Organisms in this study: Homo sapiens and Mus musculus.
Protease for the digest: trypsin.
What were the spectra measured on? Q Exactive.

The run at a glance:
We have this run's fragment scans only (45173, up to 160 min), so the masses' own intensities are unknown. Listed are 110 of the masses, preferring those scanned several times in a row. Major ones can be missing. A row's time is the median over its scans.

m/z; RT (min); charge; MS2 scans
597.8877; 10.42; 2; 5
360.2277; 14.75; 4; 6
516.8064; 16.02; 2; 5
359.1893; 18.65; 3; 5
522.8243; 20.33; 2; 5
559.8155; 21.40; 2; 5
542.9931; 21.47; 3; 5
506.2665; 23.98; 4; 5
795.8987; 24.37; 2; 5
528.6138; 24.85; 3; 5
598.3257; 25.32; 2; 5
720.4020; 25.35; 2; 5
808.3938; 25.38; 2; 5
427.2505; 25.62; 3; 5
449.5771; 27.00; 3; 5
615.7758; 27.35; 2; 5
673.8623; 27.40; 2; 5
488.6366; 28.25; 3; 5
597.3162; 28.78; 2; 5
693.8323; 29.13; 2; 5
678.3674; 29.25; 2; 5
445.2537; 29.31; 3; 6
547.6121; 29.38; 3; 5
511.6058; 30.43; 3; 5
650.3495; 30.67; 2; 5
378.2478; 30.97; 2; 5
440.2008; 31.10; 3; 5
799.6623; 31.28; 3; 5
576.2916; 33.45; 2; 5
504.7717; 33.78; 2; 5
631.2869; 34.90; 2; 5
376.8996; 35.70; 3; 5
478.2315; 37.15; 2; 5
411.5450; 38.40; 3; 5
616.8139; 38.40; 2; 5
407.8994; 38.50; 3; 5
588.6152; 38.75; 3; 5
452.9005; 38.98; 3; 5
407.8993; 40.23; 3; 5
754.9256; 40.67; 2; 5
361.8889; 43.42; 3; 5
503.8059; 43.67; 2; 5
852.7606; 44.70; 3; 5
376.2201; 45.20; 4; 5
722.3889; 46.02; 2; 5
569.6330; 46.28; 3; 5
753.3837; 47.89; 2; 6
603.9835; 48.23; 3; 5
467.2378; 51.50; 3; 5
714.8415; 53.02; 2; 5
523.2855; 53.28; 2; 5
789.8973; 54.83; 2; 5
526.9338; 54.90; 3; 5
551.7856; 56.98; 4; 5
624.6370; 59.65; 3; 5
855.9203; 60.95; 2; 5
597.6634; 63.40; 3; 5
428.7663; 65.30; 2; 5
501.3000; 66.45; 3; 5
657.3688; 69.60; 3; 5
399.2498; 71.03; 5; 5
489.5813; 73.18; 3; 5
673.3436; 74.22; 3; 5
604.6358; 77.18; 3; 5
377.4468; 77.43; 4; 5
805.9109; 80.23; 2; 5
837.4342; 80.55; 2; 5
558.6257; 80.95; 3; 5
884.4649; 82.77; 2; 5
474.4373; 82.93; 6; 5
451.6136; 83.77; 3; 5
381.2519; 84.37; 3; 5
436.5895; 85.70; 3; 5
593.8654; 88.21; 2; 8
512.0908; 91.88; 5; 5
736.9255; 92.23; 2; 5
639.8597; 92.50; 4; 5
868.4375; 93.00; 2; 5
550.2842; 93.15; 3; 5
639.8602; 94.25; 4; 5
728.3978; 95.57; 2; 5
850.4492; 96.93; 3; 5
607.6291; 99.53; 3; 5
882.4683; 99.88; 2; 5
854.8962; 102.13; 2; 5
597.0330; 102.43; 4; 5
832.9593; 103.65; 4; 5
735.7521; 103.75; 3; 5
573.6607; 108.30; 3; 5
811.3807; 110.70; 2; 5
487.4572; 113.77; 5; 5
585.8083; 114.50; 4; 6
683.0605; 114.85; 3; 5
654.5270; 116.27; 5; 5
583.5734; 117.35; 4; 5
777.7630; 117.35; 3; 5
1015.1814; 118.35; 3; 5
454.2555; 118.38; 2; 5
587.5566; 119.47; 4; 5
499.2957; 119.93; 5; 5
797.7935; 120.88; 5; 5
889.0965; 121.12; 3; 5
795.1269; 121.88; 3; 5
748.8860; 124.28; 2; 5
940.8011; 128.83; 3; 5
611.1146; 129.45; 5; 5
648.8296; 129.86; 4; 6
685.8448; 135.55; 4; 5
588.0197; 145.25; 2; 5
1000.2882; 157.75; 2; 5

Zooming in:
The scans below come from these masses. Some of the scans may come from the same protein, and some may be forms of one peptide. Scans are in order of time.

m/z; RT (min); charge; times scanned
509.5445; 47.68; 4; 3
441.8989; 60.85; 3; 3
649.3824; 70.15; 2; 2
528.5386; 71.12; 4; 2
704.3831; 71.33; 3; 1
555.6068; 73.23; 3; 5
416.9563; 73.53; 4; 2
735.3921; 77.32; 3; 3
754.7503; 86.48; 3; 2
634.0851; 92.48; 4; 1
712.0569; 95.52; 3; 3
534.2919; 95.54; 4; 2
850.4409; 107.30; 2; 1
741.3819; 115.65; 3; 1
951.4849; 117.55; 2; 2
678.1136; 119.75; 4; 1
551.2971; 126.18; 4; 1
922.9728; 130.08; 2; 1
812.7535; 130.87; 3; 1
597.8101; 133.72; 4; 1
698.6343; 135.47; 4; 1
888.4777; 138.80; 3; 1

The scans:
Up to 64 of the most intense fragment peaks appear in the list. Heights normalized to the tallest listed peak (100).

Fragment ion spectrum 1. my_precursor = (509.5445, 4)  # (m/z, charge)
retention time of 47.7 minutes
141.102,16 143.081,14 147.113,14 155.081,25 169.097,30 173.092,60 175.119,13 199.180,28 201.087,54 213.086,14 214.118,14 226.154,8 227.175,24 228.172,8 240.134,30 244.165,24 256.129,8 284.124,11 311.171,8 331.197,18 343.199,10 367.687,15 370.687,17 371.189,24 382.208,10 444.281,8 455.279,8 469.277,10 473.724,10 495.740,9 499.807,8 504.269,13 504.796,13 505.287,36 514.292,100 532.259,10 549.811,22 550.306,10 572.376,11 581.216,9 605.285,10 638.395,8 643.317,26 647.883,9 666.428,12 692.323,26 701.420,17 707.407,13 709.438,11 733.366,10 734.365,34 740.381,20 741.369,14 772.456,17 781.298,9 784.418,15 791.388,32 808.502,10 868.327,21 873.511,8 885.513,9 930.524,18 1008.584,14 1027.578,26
Peaks accounted for: none made
What it could be: unidentified

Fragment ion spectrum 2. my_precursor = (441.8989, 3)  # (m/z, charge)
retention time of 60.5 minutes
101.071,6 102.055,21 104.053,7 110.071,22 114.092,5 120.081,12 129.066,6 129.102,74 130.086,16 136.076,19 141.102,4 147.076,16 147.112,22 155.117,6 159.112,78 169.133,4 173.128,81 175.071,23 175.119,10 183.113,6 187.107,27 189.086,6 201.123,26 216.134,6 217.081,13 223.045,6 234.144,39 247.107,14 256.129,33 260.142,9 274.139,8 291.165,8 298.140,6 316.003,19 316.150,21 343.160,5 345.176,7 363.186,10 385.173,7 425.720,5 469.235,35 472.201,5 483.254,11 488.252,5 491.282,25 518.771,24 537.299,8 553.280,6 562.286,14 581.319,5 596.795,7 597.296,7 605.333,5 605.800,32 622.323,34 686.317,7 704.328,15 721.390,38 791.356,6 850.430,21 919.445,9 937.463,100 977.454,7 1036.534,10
Peaks accounted for:
147.112,y1
234.144,y2
363.186,y3
491.282,y4
622.323,y5
721.390,y6
850.430,y7
425.720,y7^2
937.463,y8
469.235,y8^2
1036.534,y9
518.771,y9^2
562.286,y10^2
605.800,y11^2
201.123,b2
129.102,y1-H2O
130.086,y1-NH3
216.134,y2-H2O
345.176,y3-H2O
919.445,y8-H2O
553.280,y10-H2O^2
596.795,y11-H2O^2
183.113,b2-H2O
173.128,a2
147.076,int SS-CO
159.112,int SV-CO
175.071,int SS
187.107,int SV
189.086,int SE-CO
217.081,int SE
256.129,int SSV-H2O
260.142,int MK
274.139,int SSV
298.140,int VSE-H2O
316.150,int VSE
488.252,int EVMK
102.055,imm. E
104.053,imm. M
597.296,y11-H2O^2+i
What it could be:
  ISSVSEVMKESK (confident, 99%)

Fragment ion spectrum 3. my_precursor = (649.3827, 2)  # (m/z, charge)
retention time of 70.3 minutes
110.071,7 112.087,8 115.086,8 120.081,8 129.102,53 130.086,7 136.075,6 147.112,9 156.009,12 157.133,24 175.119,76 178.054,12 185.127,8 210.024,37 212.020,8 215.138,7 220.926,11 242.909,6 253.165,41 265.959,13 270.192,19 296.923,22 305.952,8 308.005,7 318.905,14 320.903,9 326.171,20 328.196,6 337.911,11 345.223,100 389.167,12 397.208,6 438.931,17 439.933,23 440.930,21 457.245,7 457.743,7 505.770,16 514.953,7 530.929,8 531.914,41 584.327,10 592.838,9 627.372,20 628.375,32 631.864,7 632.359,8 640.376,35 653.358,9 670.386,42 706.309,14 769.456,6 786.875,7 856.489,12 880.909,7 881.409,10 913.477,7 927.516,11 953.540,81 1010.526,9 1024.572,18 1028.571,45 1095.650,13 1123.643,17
Peaks accounted for:
175.119,y1
345.223,y3
670.386,y6
769.456,y7
856.489,y8
927.516,y9
1028.571,y10
592.838,y11^2
270.192,b2
628.375,b6
953.540,b9
1024.572,b10
1123.643,b11
328.196,y3-NH3
653.358,y6-NH3
584.327,y11-NH3^2
253.165,b2-NH3
1095.650,a11
640.376,precursor-H2O^2
326.171,int PLD
397.208,int PLDA
112.087,imm. R-NH3
What it could be:
  LRTASVPLDAVR (confident, 99%)

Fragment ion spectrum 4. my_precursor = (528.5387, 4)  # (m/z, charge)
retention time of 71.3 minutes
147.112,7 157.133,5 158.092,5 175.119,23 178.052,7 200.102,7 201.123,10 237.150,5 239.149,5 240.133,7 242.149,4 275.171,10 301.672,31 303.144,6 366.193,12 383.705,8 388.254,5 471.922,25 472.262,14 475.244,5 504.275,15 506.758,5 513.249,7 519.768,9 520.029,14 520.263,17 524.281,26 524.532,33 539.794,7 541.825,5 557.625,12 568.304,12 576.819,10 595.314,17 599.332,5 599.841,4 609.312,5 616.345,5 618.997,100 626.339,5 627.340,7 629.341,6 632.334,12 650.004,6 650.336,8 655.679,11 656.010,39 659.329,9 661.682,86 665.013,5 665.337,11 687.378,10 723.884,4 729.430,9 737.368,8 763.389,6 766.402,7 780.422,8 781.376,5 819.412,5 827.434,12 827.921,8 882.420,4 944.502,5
Peaks accounted for:
175.119,y1
237.150,y4^2
301.672,y5^2
366.193,y6^2
471.922,y12^3
557.625,y14^3
595.314,y15^3
618.997,y16^3
661.682,y17^3
576.819,b10^2
158.092,y1-NH3
763.389,y13-NH3^2
239.149,b2-H2O
240.133,b2-NH3
524.281,precursor-NH3^4
200.102,int QA
242.149,int IQ
524.532,precursor-NH3^4+i
What it could be:
  KQAIQELRANVEEERAAR (confident, 99%)

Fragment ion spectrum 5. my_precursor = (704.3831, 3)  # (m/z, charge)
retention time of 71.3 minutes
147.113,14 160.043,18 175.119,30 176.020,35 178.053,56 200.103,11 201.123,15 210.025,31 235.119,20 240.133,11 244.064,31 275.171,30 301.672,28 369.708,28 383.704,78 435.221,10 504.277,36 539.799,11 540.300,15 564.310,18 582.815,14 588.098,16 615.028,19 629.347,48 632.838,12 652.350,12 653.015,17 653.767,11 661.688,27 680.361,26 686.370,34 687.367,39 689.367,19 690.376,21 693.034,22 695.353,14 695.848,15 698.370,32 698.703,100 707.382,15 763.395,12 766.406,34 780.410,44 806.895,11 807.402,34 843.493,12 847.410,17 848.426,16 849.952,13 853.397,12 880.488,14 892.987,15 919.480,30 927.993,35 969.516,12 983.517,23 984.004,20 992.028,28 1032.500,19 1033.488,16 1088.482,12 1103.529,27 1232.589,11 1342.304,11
Same neutral mass as scan 4, at another charge and at about the same time. Recurring here: scan 4's y1, y5^2 and y17^3.
Peaks accounted for:
175.119,y1
301.672,y5^2
707.382,y12^2
927.993,y16^2
992.028,y17^2
661.688,y17^3
763.395,y13-NH3^2
919.480,y16-NH3^2
983.517,y17-NH3^2
240.133,b2-NH3
698.703,precursor-NH3^3
What it could be:
  KQAIQELRANVEEERAAR (fairly confident, 90%)

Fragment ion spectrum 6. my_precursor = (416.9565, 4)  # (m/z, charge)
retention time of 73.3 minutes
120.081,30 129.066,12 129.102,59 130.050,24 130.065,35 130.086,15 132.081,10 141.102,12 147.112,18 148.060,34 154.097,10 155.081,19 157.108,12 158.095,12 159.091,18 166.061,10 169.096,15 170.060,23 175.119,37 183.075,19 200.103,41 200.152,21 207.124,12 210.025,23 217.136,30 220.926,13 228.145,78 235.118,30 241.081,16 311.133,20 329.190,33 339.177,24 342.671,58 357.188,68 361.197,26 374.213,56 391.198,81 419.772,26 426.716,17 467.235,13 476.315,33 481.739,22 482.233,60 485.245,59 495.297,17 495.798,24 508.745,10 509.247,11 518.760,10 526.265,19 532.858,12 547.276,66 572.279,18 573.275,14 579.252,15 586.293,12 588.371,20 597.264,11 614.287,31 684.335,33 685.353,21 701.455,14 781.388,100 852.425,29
Peaks accounted for:
175.119,y1
361.197,y2
547.276,y3
684.335,y4
342.671,y4^2
781.388,y5
391.198,y5^2
852.425,y6
426.716,y6^2
526.265,y8^2
228.145,b2
357.188,b3
485.245,b4
614.287,b5
157.108,y1-H2O
339.177,b3-H2O
467.235,b4-H2O
597.264,b5-NH3
482.233,b9-H2O^2
200.152,a2
329.190,a3
586.293,a5
141.102,int AP-CO
169.096,int AP
200.103,int AQ
207.124,int PH-CO
235.118,int PH
159.091,imm. W
What it could be:
  RAEQEAQAPHWWR (confident, 99%)

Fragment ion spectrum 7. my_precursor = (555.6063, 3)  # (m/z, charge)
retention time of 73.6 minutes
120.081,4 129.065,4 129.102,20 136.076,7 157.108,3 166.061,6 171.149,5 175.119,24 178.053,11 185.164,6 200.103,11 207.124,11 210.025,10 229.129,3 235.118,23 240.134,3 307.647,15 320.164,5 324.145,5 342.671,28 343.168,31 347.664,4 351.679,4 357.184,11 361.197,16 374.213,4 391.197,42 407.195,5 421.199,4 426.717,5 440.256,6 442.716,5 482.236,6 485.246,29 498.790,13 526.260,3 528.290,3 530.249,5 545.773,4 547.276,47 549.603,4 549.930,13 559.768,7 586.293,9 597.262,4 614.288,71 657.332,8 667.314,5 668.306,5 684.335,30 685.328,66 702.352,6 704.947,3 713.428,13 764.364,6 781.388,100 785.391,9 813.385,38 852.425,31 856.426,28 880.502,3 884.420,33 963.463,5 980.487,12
The same neutral mass as scan 6, at another charge and at about the same time. The peaks in common include scan 6's y3, y4, y4^2, y5, y5^2, y6, y6^2 and y8^2.
Peaks accounted for:
175.119,y1
361.197,y2
547.276,y3
684.335,y4
342.671,y4^2
781.388,y5
391.197,y5^2
852.425,y6
426.717,y6^2
980.487,y7
526.260,y8^2
357.184,b3
485.246,b4
614.288,b5
307.647,b5^2
685.328,b6
343.168,b6^2
813.385,b7
407.195,b7^2
884.420,b8
442.716,b8^2
559.768,b10^2
157.108,y1-H2O
530.249,y3-NH3
764.364,y5-NH3
597.262,b5-NH3
667.314,b6-H2O
963.463,b9-H2O
482.236,b9-H2O^2
586.293,a5
657.332,a6
785.391,a7
856.426,a8
549.603,precursor-H2O^3
549.930,precursor-NH3^3
200.103,int AQ
207.124,int PH-CO
235.118,int PH
324.145,int HW
421.199,int PHW
What it could be:
  RAEQEAQAPHWWR (confident, 99%)

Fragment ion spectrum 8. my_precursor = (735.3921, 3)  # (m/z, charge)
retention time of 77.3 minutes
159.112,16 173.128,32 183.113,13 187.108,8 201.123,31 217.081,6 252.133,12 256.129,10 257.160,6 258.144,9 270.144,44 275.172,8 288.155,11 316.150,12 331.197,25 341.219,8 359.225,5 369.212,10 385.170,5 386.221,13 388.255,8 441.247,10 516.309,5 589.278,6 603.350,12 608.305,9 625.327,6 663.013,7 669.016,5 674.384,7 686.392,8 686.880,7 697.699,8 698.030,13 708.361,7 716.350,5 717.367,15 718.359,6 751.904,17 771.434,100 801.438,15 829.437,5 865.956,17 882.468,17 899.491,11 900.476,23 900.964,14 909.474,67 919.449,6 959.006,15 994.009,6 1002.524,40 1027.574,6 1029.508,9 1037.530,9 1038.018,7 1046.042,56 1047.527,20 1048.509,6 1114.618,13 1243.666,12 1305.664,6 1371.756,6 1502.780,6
Against scan 2, the neutral mass is about 880.48 Da heavier. Recurring here: that scan's b2. Moved by the same mass, divided by the ion's charge: scan 2's y2 to 1114.618 (y10 here), y3 to 1243.666 (y11 here), y4 to 1371.756 (y12 here), y5 to 1502.780 (y13 here), y7^2 to 865.956 (y15^2 here).
Peaks accounted for:
275.172,y2
388.255,y3
516.309,y4
603.350,y5
674.384,y6
771.434,y7
386.221,y7^2
899.491,y8
1114.618,y10
1243.666,y11
1371.756,y12
1502.780,y13
751.904,y13^2
801.438,y14^2
865.956,y15^2
909.474,y16^2
959.006,y17^2
1002.524,y18^2
1046.042,y19^2
697.699,y19^3
201.123,b2
288.155,b3
1305.664,b12
717.367,b13^2
257.160,y2-H2O
258.144,y2-NH3
882.468,y8-NH3
441.247,y8-H2O^2
900.476,y16-H2O^2
900.964,y16-NH3^2
994.009,y18-NH3^2
1037.530,y19-NH3^2
183.113,b2-H2O
270.144,b3-H2O
369.212,b4-H2O
708.361,b13-H2O^2
173.128,a2
159.112,int SV-CO
187.108,int SV
217.081,int SE
256.129,int PAS
316.150,int VSE
625.327,int PASQLQ
698.030,y19^3+i
What it could be:
  ISSVSEVMKESKQPASQLQK (confident, 99%)

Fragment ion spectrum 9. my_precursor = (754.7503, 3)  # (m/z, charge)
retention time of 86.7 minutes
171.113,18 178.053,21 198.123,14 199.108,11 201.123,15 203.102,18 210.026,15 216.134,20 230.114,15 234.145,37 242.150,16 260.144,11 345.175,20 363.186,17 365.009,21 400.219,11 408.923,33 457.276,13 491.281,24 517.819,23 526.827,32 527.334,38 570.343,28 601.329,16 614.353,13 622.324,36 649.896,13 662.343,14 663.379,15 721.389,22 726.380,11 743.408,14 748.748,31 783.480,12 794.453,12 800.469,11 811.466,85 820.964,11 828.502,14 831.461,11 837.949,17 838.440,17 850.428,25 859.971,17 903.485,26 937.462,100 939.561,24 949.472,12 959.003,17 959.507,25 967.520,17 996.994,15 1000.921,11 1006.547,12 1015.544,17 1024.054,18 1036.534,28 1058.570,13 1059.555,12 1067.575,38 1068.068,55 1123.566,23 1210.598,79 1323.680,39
Compared with scan 2, this peptide measures about 938.55 Da heavier. Shared peaks include scan 2's y2, y3, y4, y5, y6, y7, y8 and y9.
Peaks accounted for:
234.145,y2
363.186,y3
491.281,y4
622.324,y5
721.389,y6
850.428,y7
937.462,y8
1036.534,y9
1123.566,y10
1210.598,y11
1323.680,y12
662.343,y12^2
831.461,y15^2
859.971,y16^2
903.485,y17^2
967.520,y18^2
1024.054,y19^2
1067.575,y20^2
216.134,b2
457.276,b4
601.329,b6
811.466,b8
939.561,b9
526.827,b10^2
570.343,b11^2
820.964,b16^2
1058.570,b20^2
345.175,y3-H2O
959.003,y18-NH3^2
1015.544,y19-NH3^2
198.123,b2-H2O
199.108,b2-NH3
517.819,b10-H2O^2
1006.547,b19-NH3^2
748.748,precursor-H2O^3
201.123,int SI
242.150,int IQ
260.144,int MK
959.507,y18-NH3^2+i
1068.068,y20^2+i
What it could be:
  KSIQSGPLKISSVSEVMKESK (confident, 99%)

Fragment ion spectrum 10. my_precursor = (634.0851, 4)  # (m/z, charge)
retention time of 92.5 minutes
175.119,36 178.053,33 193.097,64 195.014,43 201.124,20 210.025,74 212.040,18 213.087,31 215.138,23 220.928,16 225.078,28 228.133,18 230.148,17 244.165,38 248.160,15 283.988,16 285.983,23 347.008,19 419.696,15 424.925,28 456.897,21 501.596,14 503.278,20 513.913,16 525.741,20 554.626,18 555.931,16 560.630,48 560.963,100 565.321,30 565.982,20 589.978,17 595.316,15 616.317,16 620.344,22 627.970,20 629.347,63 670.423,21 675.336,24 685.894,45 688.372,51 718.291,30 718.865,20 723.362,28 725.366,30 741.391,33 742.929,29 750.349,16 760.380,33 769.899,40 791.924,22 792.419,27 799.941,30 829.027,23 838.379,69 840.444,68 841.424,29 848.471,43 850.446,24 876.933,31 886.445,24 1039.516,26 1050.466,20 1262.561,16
Peaks accounted for:
248.160,y2
565.321,y10^2
629.347,y11^2
685.894,y12^2
799.941,y14^2
848.471,y15^2
565.982,y15^3
723.362,b6
838.379,b7
419.696,b7^2
1050.466,b9
525.741,b9^2
230.148,y2-H2O
620.344,y11-H2O^2
What it could be:
  GPRPWEDPDLLQGRNPESLKTK (fairly confident, 90%)

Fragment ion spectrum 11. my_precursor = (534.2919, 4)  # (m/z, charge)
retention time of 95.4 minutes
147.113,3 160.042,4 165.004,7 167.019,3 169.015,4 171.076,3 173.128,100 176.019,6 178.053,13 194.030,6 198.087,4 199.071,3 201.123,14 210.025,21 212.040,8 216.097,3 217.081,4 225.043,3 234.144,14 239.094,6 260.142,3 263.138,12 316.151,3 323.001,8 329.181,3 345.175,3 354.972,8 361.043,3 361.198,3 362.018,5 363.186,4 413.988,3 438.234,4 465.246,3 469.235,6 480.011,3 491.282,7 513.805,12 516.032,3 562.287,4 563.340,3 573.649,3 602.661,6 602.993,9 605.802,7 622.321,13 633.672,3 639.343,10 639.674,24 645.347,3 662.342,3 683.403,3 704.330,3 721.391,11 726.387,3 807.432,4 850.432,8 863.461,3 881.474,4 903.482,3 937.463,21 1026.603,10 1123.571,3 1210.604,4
Compared with scan 9, this peptide measures about 128.09 Da lighter. Shared peaks include scan 9's y5, y6, y7, y8, y10, y11, y12^2 and y17^2. Shifted by that mass: that scan's b4 to 329.181 (b3 here).
Peaks accounted for:
147.113,y1
234.144,y2
363.186,y3
491.282,y4
622.321,y5
721.391,y6
361.198,y6^2
850.432,y7
937.463,y8
469.235,y8^2
1123.571,y10
562.287,y10^2
1210.604,y11
605.802,y11^2
662.342,y12^2
726.387,y13^2
573.649,y16^3
903.482,y17^2
602.661,y17^3
645.347,y18^3
201.123,b2
329.181,b3
345.175,y3-H2O
173.128,a2
198.087,int QS-H2O
199.071,int SE-H2O
216.097,int QS
217.081,int SE
260.142,int MK
316.151,int VSE
602.993,y17^3+i
What it could be:
  SIQSGPLKISSVSEVMKESK (confident, 99%)

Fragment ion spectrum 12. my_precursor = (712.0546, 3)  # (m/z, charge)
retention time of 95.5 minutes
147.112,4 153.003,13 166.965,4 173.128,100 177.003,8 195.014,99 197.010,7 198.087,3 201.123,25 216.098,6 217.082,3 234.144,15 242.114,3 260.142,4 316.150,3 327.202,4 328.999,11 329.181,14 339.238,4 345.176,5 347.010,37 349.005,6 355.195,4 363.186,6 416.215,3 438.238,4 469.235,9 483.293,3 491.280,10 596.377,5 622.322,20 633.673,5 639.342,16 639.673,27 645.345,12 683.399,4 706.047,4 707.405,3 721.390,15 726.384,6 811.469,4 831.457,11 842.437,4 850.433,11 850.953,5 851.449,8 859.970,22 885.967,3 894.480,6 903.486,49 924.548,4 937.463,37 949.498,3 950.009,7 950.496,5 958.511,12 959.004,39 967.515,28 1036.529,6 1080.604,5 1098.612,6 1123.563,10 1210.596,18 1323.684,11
The same neutral mass as scan 11, at another charge and at about the same time. Shared peaks include that scan's y7, y8, y8^2, y10, y11, y13^2, y17^2 and y18^3.
Peaks accounted for:
147.112,y1
234.144,y2
363.186,y3
491.280,y4
622.322,y5
721.390,y6
850.433,y7
937.463,y8
469.235,y8^2
1036.529,y9
1123.563,y10
1210.596,y11
1323.684,y12
726.384,y13^2
831.457,y15^2
859.970,y16^2
903.486,y17^2
967.515,y18^2
645.345,y18^3
201.123,b2
329.181,b3
416.215,b4
811.469,b8
924.548,b9
1098.612,b11
345.176,y3-H2O
851.449,y16-NH3^2
894.480,y17-H2O^2
958.511,y18-H2O^2
959.004,y18-NH3^2
1080.604,b11-H2O
173.128,a2
706.047,precursor-H2O^3
198.087,int QS-H2O
216.098,int QS
217.082,int SE
242.114,int SGP
260.142,int MK
316.150,int VSE
339.238,int PLK
355.195,int SGPL
What it could be:
  SIQSGPLKISSVSEVMKESK (confident, 99%)

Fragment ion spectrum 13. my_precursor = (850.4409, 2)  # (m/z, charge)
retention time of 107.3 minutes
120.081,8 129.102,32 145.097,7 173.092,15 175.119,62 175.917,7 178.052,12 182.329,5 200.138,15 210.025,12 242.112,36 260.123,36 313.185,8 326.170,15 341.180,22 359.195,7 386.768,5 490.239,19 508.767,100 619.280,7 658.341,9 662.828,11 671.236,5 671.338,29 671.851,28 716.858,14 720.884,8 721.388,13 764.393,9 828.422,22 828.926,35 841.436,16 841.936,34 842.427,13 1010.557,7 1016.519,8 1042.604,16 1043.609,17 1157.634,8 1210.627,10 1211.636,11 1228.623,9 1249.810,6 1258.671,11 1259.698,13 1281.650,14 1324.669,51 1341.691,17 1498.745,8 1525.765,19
Peaks accounted for:
175.119,y1
490.239,y3
619.280,y4
1016.519,y8
508.767,y8^2
1341.691,y11
671.338,y11^2
720.884,y12^2
764.393,y13^2
173.092,b2
260.123,b3
359.195,b4
1010.557,b10
1210.627,b12
1525.765,b14
828.422,y6-H2O
1324.669,y11-NH3
662.828,y11-NH3^2
242.112,b3-H2O
341.180,b4-H2O
145.097,a2
841.436,precursor-H2O^2
841.936,precursor-NH3^2
326.170,int PLD
721.388,y12^2+i
1211.636,b12+i
What it could be:
  TASVPLDAVRAEWER (confident, 99%)

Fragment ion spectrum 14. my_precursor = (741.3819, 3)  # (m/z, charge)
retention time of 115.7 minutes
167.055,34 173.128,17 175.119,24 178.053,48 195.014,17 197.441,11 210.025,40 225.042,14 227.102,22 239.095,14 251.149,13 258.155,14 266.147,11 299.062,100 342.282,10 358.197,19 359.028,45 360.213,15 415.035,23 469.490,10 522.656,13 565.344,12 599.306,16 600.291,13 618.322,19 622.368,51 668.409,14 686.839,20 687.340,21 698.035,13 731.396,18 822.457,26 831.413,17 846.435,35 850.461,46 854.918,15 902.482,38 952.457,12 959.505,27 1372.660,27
Peaks accounted for:
175.119,y1
266.147,y4^2
618.322,y5
731.396,y6
846.435,y7
959.505,y8
1372.660,y12
686.839,y12^2
258.155,b2
565.344,b5
622.368,b6
360.213,b7^2
850.461,b8
687.340,y12^2+i
What it could be:
  RTPPLGPMPNSDIDLSNLER (confident, 99%)

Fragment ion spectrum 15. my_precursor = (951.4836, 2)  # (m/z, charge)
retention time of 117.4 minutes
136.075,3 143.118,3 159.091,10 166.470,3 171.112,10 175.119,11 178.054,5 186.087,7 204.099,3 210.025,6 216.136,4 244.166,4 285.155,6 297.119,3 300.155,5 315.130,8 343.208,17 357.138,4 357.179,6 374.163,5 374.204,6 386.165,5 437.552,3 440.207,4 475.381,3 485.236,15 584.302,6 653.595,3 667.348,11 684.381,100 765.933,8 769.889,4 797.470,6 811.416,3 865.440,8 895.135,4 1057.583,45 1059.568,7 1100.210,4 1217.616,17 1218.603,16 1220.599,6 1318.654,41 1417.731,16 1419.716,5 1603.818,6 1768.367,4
Peaks accounted for:
175.119,y1
343.208,y3
684.381,y6
797.470,y7
1057.583,y9
1217.616,y10
1318.654,y11
1417.731,y12
171.112,b2
300.155,b3
357.179,b4
485.236,b5
584.302,b6
667.348,b7-H2O
143.118,a2
186.087,int GQ
285.155,int GQV
297.119,int EGQ-H2O
315.130,int EGQ
374.204,int PYL
386.165,int AEGQ
136.075,imm. Y
What it could be:
  VAEGQVTC[+57.0215]PYLPPFPAR (confident, 99%)

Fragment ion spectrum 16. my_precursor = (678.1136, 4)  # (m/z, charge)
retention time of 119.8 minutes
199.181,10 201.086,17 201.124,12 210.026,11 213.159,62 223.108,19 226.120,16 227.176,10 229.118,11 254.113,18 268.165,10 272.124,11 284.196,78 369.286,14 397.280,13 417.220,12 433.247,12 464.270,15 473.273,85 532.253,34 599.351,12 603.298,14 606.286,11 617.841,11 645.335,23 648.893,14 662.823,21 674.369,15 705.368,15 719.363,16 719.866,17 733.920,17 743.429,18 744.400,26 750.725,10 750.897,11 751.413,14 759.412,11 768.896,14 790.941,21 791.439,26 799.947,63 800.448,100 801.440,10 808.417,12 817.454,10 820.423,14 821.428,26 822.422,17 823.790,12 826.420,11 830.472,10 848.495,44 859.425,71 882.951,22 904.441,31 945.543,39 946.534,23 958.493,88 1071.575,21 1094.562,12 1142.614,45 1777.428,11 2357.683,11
Peaks accounted for:
848.495,y7
945.543,y8
473.273,y8^2
201.086,b2
272.124,b3
606.286,b12^2
662.823,b13^2
719.363,b14^2
768.896,b15^2
882.951,b17^2
830.472,y7-H2O
464.270,y8-H2O^2
254.113,b3-H2O
719.866,b14^2+i
What it could be:
  [+42.0106]-ASASGAMAKHEQILVLDPPTDLKFK (doubtful, 30%)

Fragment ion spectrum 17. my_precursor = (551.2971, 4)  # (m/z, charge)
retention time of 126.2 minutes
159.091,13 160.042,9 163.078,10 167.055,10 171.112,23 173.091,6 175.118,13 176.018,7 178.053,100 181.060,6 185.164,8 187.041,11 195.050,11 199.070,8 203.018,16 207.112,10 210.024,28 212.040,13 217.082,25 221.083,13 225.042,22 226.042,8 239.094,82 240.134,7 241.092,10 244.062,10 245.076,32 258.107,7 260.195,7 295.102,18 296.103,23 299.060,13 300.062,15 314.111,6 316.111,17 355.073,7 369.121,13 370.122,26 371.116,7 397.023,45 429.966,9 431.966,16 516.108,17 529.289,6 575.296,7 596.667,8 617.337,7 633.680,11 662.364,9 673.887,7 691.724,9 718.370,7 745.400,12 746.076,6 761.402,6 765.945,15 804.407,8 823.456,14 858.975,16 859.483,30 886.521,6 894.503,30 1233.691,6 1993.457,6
Peaks accounted for:
1233.691,y10
617.337,y10^2
673.887,y11^2
765.945,y13^2
823.456,y14^2
858.975,y15^2
894.503,y16^2
596.667,y16^3
171.112,b2
859.483,y15^2+i
What it could be:
  AVDEAADALLKAKEELEKMK (fairly confident, 90%)

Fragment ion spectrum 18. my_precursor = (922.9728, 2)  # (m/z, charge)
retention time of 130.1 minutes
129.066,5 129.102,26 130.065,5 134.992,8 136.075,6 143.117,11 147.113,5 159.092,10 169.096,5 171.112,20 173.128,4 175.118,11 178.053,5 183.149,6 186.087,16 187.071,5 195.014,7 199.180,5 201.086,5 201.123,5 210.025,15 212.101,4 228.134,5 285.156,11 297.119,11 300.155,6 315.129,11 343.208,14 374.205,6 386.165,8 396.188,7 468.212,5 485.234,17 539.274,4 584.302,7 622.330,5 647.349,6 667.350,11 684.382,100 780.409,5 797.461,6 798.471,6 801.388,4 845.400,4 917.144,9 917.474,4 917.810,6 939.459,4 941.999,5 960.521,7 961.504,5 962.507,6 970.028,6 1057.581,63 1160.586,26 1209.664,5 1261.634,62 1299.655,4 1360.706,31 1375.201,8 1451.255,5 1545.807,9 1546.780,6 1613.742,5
Compared with scan 15, the neutral mass is about 57.02 Da lighter. The peaks in common include that scan's b3, b5, b6, y1, y3, y6, y7 and y9. Shifted by that mass: scan 15's y10 to 1160.586, y11 to 1261.634, y12 to 1360.706.
Peaks accounted for:
175.118,y1
343.208,y3
684.382,y6
797.461,y7
960.521,y8
1057.581,y9
1160.586,y10
1261.634,y11
1360.706,y12
171.112,b2
300.155,b3
485.234,b5
584.302,b6
468.212,b5-NH3
143.117,a2
169.096,int PA
173.128,int VT-CO
186.087,int GQ
187.071,int EG
201.086,int AE
201.123,int VT
228.134,int QV
285.156,int GQV
297.119,int EGQ-H2O
315.129,int EGQ
374.205,int PYL
386.165,int AEGQ
136.075,imm. Y
798.471,y7+i
What it could be:
  VAEGQVTCPYLPPFPAR (confident, 99%)

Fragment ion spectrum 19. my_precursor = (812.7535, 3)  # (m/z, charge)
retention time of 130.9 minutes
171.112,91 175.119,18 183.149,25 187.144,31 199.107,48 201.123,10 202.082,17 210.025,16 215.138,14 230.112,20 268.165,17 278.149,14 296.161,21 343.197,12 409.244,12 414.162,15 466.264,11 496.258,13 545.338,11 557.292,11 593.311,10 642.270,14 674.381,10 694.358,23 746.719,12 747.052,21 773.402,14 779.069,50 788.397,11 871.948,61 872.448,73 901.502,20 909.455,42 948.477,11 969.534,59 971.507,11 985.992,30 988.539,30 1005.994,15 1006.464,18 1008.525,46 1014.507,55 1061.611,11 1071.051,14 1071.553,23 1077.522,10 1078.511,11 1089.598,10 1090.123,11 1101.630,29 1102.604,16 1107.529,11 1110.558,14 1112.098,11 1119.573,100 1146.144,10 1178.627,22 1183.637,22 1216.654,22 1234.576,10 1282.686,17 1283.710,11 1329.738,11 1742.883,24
Peaks accounted for:
545.338,y4
674.381,y5
901.502,y7
988.539,y8
1101.630,y9
1216.654,y10
1329.738,y11
1742.883,y15
871.948,y15^2
985.992,y17^2
1014.507,y18^2
1071.051,y19^2
1119.573,y20^2
746.719,y20^3
779.069,y21^3
199.107,b2
296.161,b3
409.244,b4
466.264,b5
694.358,b7
1107.529,b11
971.507,y8-NH3
1005.994,y18-NH3^2
1110.558,y20-H2O^2
278.149,b3-H2O
773.402,b8-H2O
171.112,a2
268.165,a3
201.123,int LS
202.082,int NS
414.162,int PNSD
496.258,int PLGPM
593.311,int PPLGPM
642.270,int PNSDID
747.052,y20^3+i
872.448,y15^2+i
1071.553,y19^2+i
What it could be:
  TPPLGPMPNSDIDLSNLERLEK (confident, 99%)

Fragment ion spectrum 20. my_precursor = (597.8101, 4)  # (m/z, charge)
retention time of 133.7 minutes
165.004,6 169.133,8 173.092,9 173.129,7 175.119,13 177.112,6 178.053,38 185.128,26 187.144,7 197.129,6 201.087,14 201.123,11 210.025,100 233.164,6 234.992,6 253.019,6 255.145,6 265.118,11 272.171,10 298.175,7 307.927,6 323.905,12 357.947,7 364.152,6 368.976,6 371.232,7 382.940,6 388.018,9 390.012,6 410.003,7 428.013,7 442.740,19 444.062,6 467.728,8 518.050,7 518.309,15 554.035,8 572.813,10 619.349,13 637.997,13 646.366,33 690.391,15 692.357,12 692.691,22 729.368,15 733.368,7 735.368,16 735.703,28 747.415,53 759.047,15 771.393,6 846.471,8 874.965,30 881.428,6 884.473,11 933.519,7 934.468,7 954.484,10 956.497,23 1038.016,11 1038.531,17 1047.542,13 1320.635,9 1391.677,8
Peaks accounted for:
175.119,y1
272.171,y2
518.309,y4
619.349,y5
690.391,y6
747.415,y7
884.473,y8
442.740,y8^2
572.813,y10^2
874.965,y15^2
956.497,y16^2
637.997,y16^3
1038.016,y17^2
692.357,y17^3
735.368,y18^3
759.047,y19^3
185.128,b2
255.145,y2-NH3
364.152,int AEY
692.691,y17^3+i
735.703,y18^3+i
What it could be:
  LAEYYGLYRDLFHGATFVPR (confident, 99%)

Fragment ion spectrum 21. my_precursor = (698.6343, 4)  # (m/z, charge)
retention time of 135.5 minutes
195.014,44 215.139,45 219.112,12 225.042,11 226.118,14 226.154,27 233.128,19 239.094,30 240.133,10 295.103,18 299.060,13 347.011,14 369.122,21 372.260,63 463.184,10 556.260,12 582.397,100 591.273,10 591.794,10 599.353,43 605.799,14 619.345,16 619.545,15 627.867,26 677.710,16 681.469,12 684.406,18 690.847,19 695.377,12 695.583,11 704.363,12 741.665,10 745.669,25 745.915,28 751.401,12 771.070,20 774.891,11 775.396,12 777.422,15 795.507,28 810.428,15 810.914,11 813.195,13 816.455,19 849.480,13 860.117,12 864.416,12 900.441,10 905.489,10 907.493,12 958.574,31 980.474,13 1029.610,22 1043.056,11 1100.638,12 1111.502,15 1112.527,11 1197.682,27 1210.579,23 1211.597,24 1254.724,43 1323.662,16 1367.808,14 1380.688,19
Peaks accounted for:
372.260,y3
582.397,y5
681.469,y6
795.507,y7
958.574,y8
1029.610,y9
1100.638,y10
1197.682,y11
599.353,y11^2
1254.724,y12
627.867,y12^2
1367.808,y13
684.406,y13^2
215.139,b2
619.345,y12-NH3^2
226.118,int GPA
240.133,int PAA
463.184,int PYSD
591.273,int PYSDK
704.363,int PYSDKL
What it could be:
  TIPYSDKLFEMVLGPAAYNVPLPKK (fairly confident, 90%)

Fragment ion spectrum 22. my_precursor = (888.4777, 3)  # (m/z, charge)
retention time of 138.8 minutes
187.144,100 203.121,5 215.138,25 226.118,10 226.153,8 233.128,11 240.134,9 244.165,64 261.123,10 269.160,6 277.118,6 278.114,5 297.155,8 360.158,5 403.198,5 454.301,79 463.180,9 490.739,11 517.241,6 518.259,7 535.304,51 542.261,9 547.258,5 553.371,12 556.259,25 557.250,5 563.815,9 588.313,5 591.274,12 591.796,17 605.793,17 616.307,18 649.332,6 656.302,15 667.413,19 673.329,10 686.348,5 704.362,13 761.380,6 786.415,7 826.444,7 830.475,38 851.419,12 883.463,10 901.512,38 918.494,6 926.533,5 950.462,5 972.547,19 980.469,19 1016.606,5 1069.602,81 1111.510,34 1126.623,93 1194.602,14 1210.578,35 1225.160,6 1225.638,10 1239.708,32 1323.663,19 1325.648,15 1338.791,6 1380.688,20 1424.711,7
Compared with scan 21, this peptide measures about 128.10 Da lighter. Recurring here: that scan's b2. Moved by the same mass: scan 21's y3 to 244.165 (y2 here), y5 to 454.301 (y4 here), y6 to 553.371 (y5 here), y7 to 667.413 (y6 here), y8 to 830.475 (y7 here).
Peaks accounted for:
244.165,y2
454.301,y4
553.371,y5
667.413,y6
830.475,y7
901.512,y8
972.547,y9
1069.602,y10
535.304,y10^2
1126.623,y11
563.815,y11^2
1239.708,y12
215.138,b2
918.494,b8
1194.602,b10
1325.648,b11
1424.711,b12
226.153,y2-H2O
187.144,a2
226.118,int GPA
233.128,int PY-CO
240.134,int PAA
261.123,int PY
277.118,int FE
278.114,int YN
297.155,int GPAA
360.158,int EMV
403.198,int PAAY
463.180,int PYSD
517.241,int PAAYN
591.274,int PYSDK
616.307,int PAAYNV
704.362,int PYSDKL
What it could be:
  TIPYSDKLFEMVLGPAAYNVPLPK (confident, 99%)

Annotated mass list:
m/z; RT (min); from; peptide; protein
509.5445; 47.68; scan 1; unknown; -
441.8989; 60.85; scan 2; ISSVSEVMKESK; IMMT
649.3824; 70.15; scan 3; LRTASVPLDAVR; MRPL38
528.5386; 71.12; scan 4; KQAIQELRANVEEERAAR; MRPL38
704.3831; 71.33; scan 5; KQAIQELRANVEEERAAR; MRPL38
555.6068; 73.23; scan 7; RAEQEAQAPHWWR; MRPL38
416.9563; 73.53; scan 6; RAEQEAQAPHWWR; MRPL38
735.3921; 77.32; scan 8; ISSVSEVMKESKQPASQLQK; IMMT
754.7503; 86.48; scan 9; KSIQSGPLKISSVSEVMKESK; IMMT
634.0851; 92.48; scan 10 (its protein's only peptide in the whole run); GPRPWEDPDLLQGRNPESLKTK; COX16 (rests on one peptide)
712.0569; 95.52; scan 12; SIQSGPLKISSVSEVMKESK; IMMT
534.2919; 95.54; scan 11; SIQSGPLKISSVSEVMKESK; IMMT
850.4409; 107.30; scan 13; TASVPLDAVRAEWER; MRPL38
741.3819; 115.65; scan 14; RTPPLGPMPNSDIDLSNLER; MRPL38
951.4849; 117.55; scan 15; VAEGQVTC[+57.0215]PYLPPFPAR; MRPL38
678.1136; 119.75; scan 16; [+42.0106]-ASASGAMAKHEQILVLDPPTDLKFK (only a guess); VAPA, if the peptide is right
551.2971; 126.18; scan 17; AVDEAADALLKAKEELEKMK; IMMT
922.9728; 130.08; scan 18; VAEGQVTCPYLPPFPAR; MRPL38
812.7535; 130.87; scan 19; TPPLGPMPNSDIDLSNLERLEK; MRPL38
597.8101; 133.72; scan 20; LAEYYGLYRDLFHGATFVPR; MRPL38
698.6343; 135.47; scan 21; TIPYSDKLFEMVLGPAAYNVPLPKK; IMMT
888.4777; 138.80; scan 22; TIPYSDKLFEMVLGPAAYNVPLPK; IMMT

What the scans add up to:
- Scans 2, 8, 9, 11, 12, 17, 21 and 22: 7 peptides of MICOS complex subunit MIC60 (IMMT, Q16891). These scans cover residues 78-130 and 287-306 of its 758 residues.
- Scans 3, 4, 5, 6, 7, 13, 14, 15, 18, 19 and 20: 8 peptides of Large ribosomal subunit protein mL38 (MRPL38, Q96DV4). These scans cover residues 28-50, 60-72, 107-141, 151-170 and 245-261 of its 380 residues.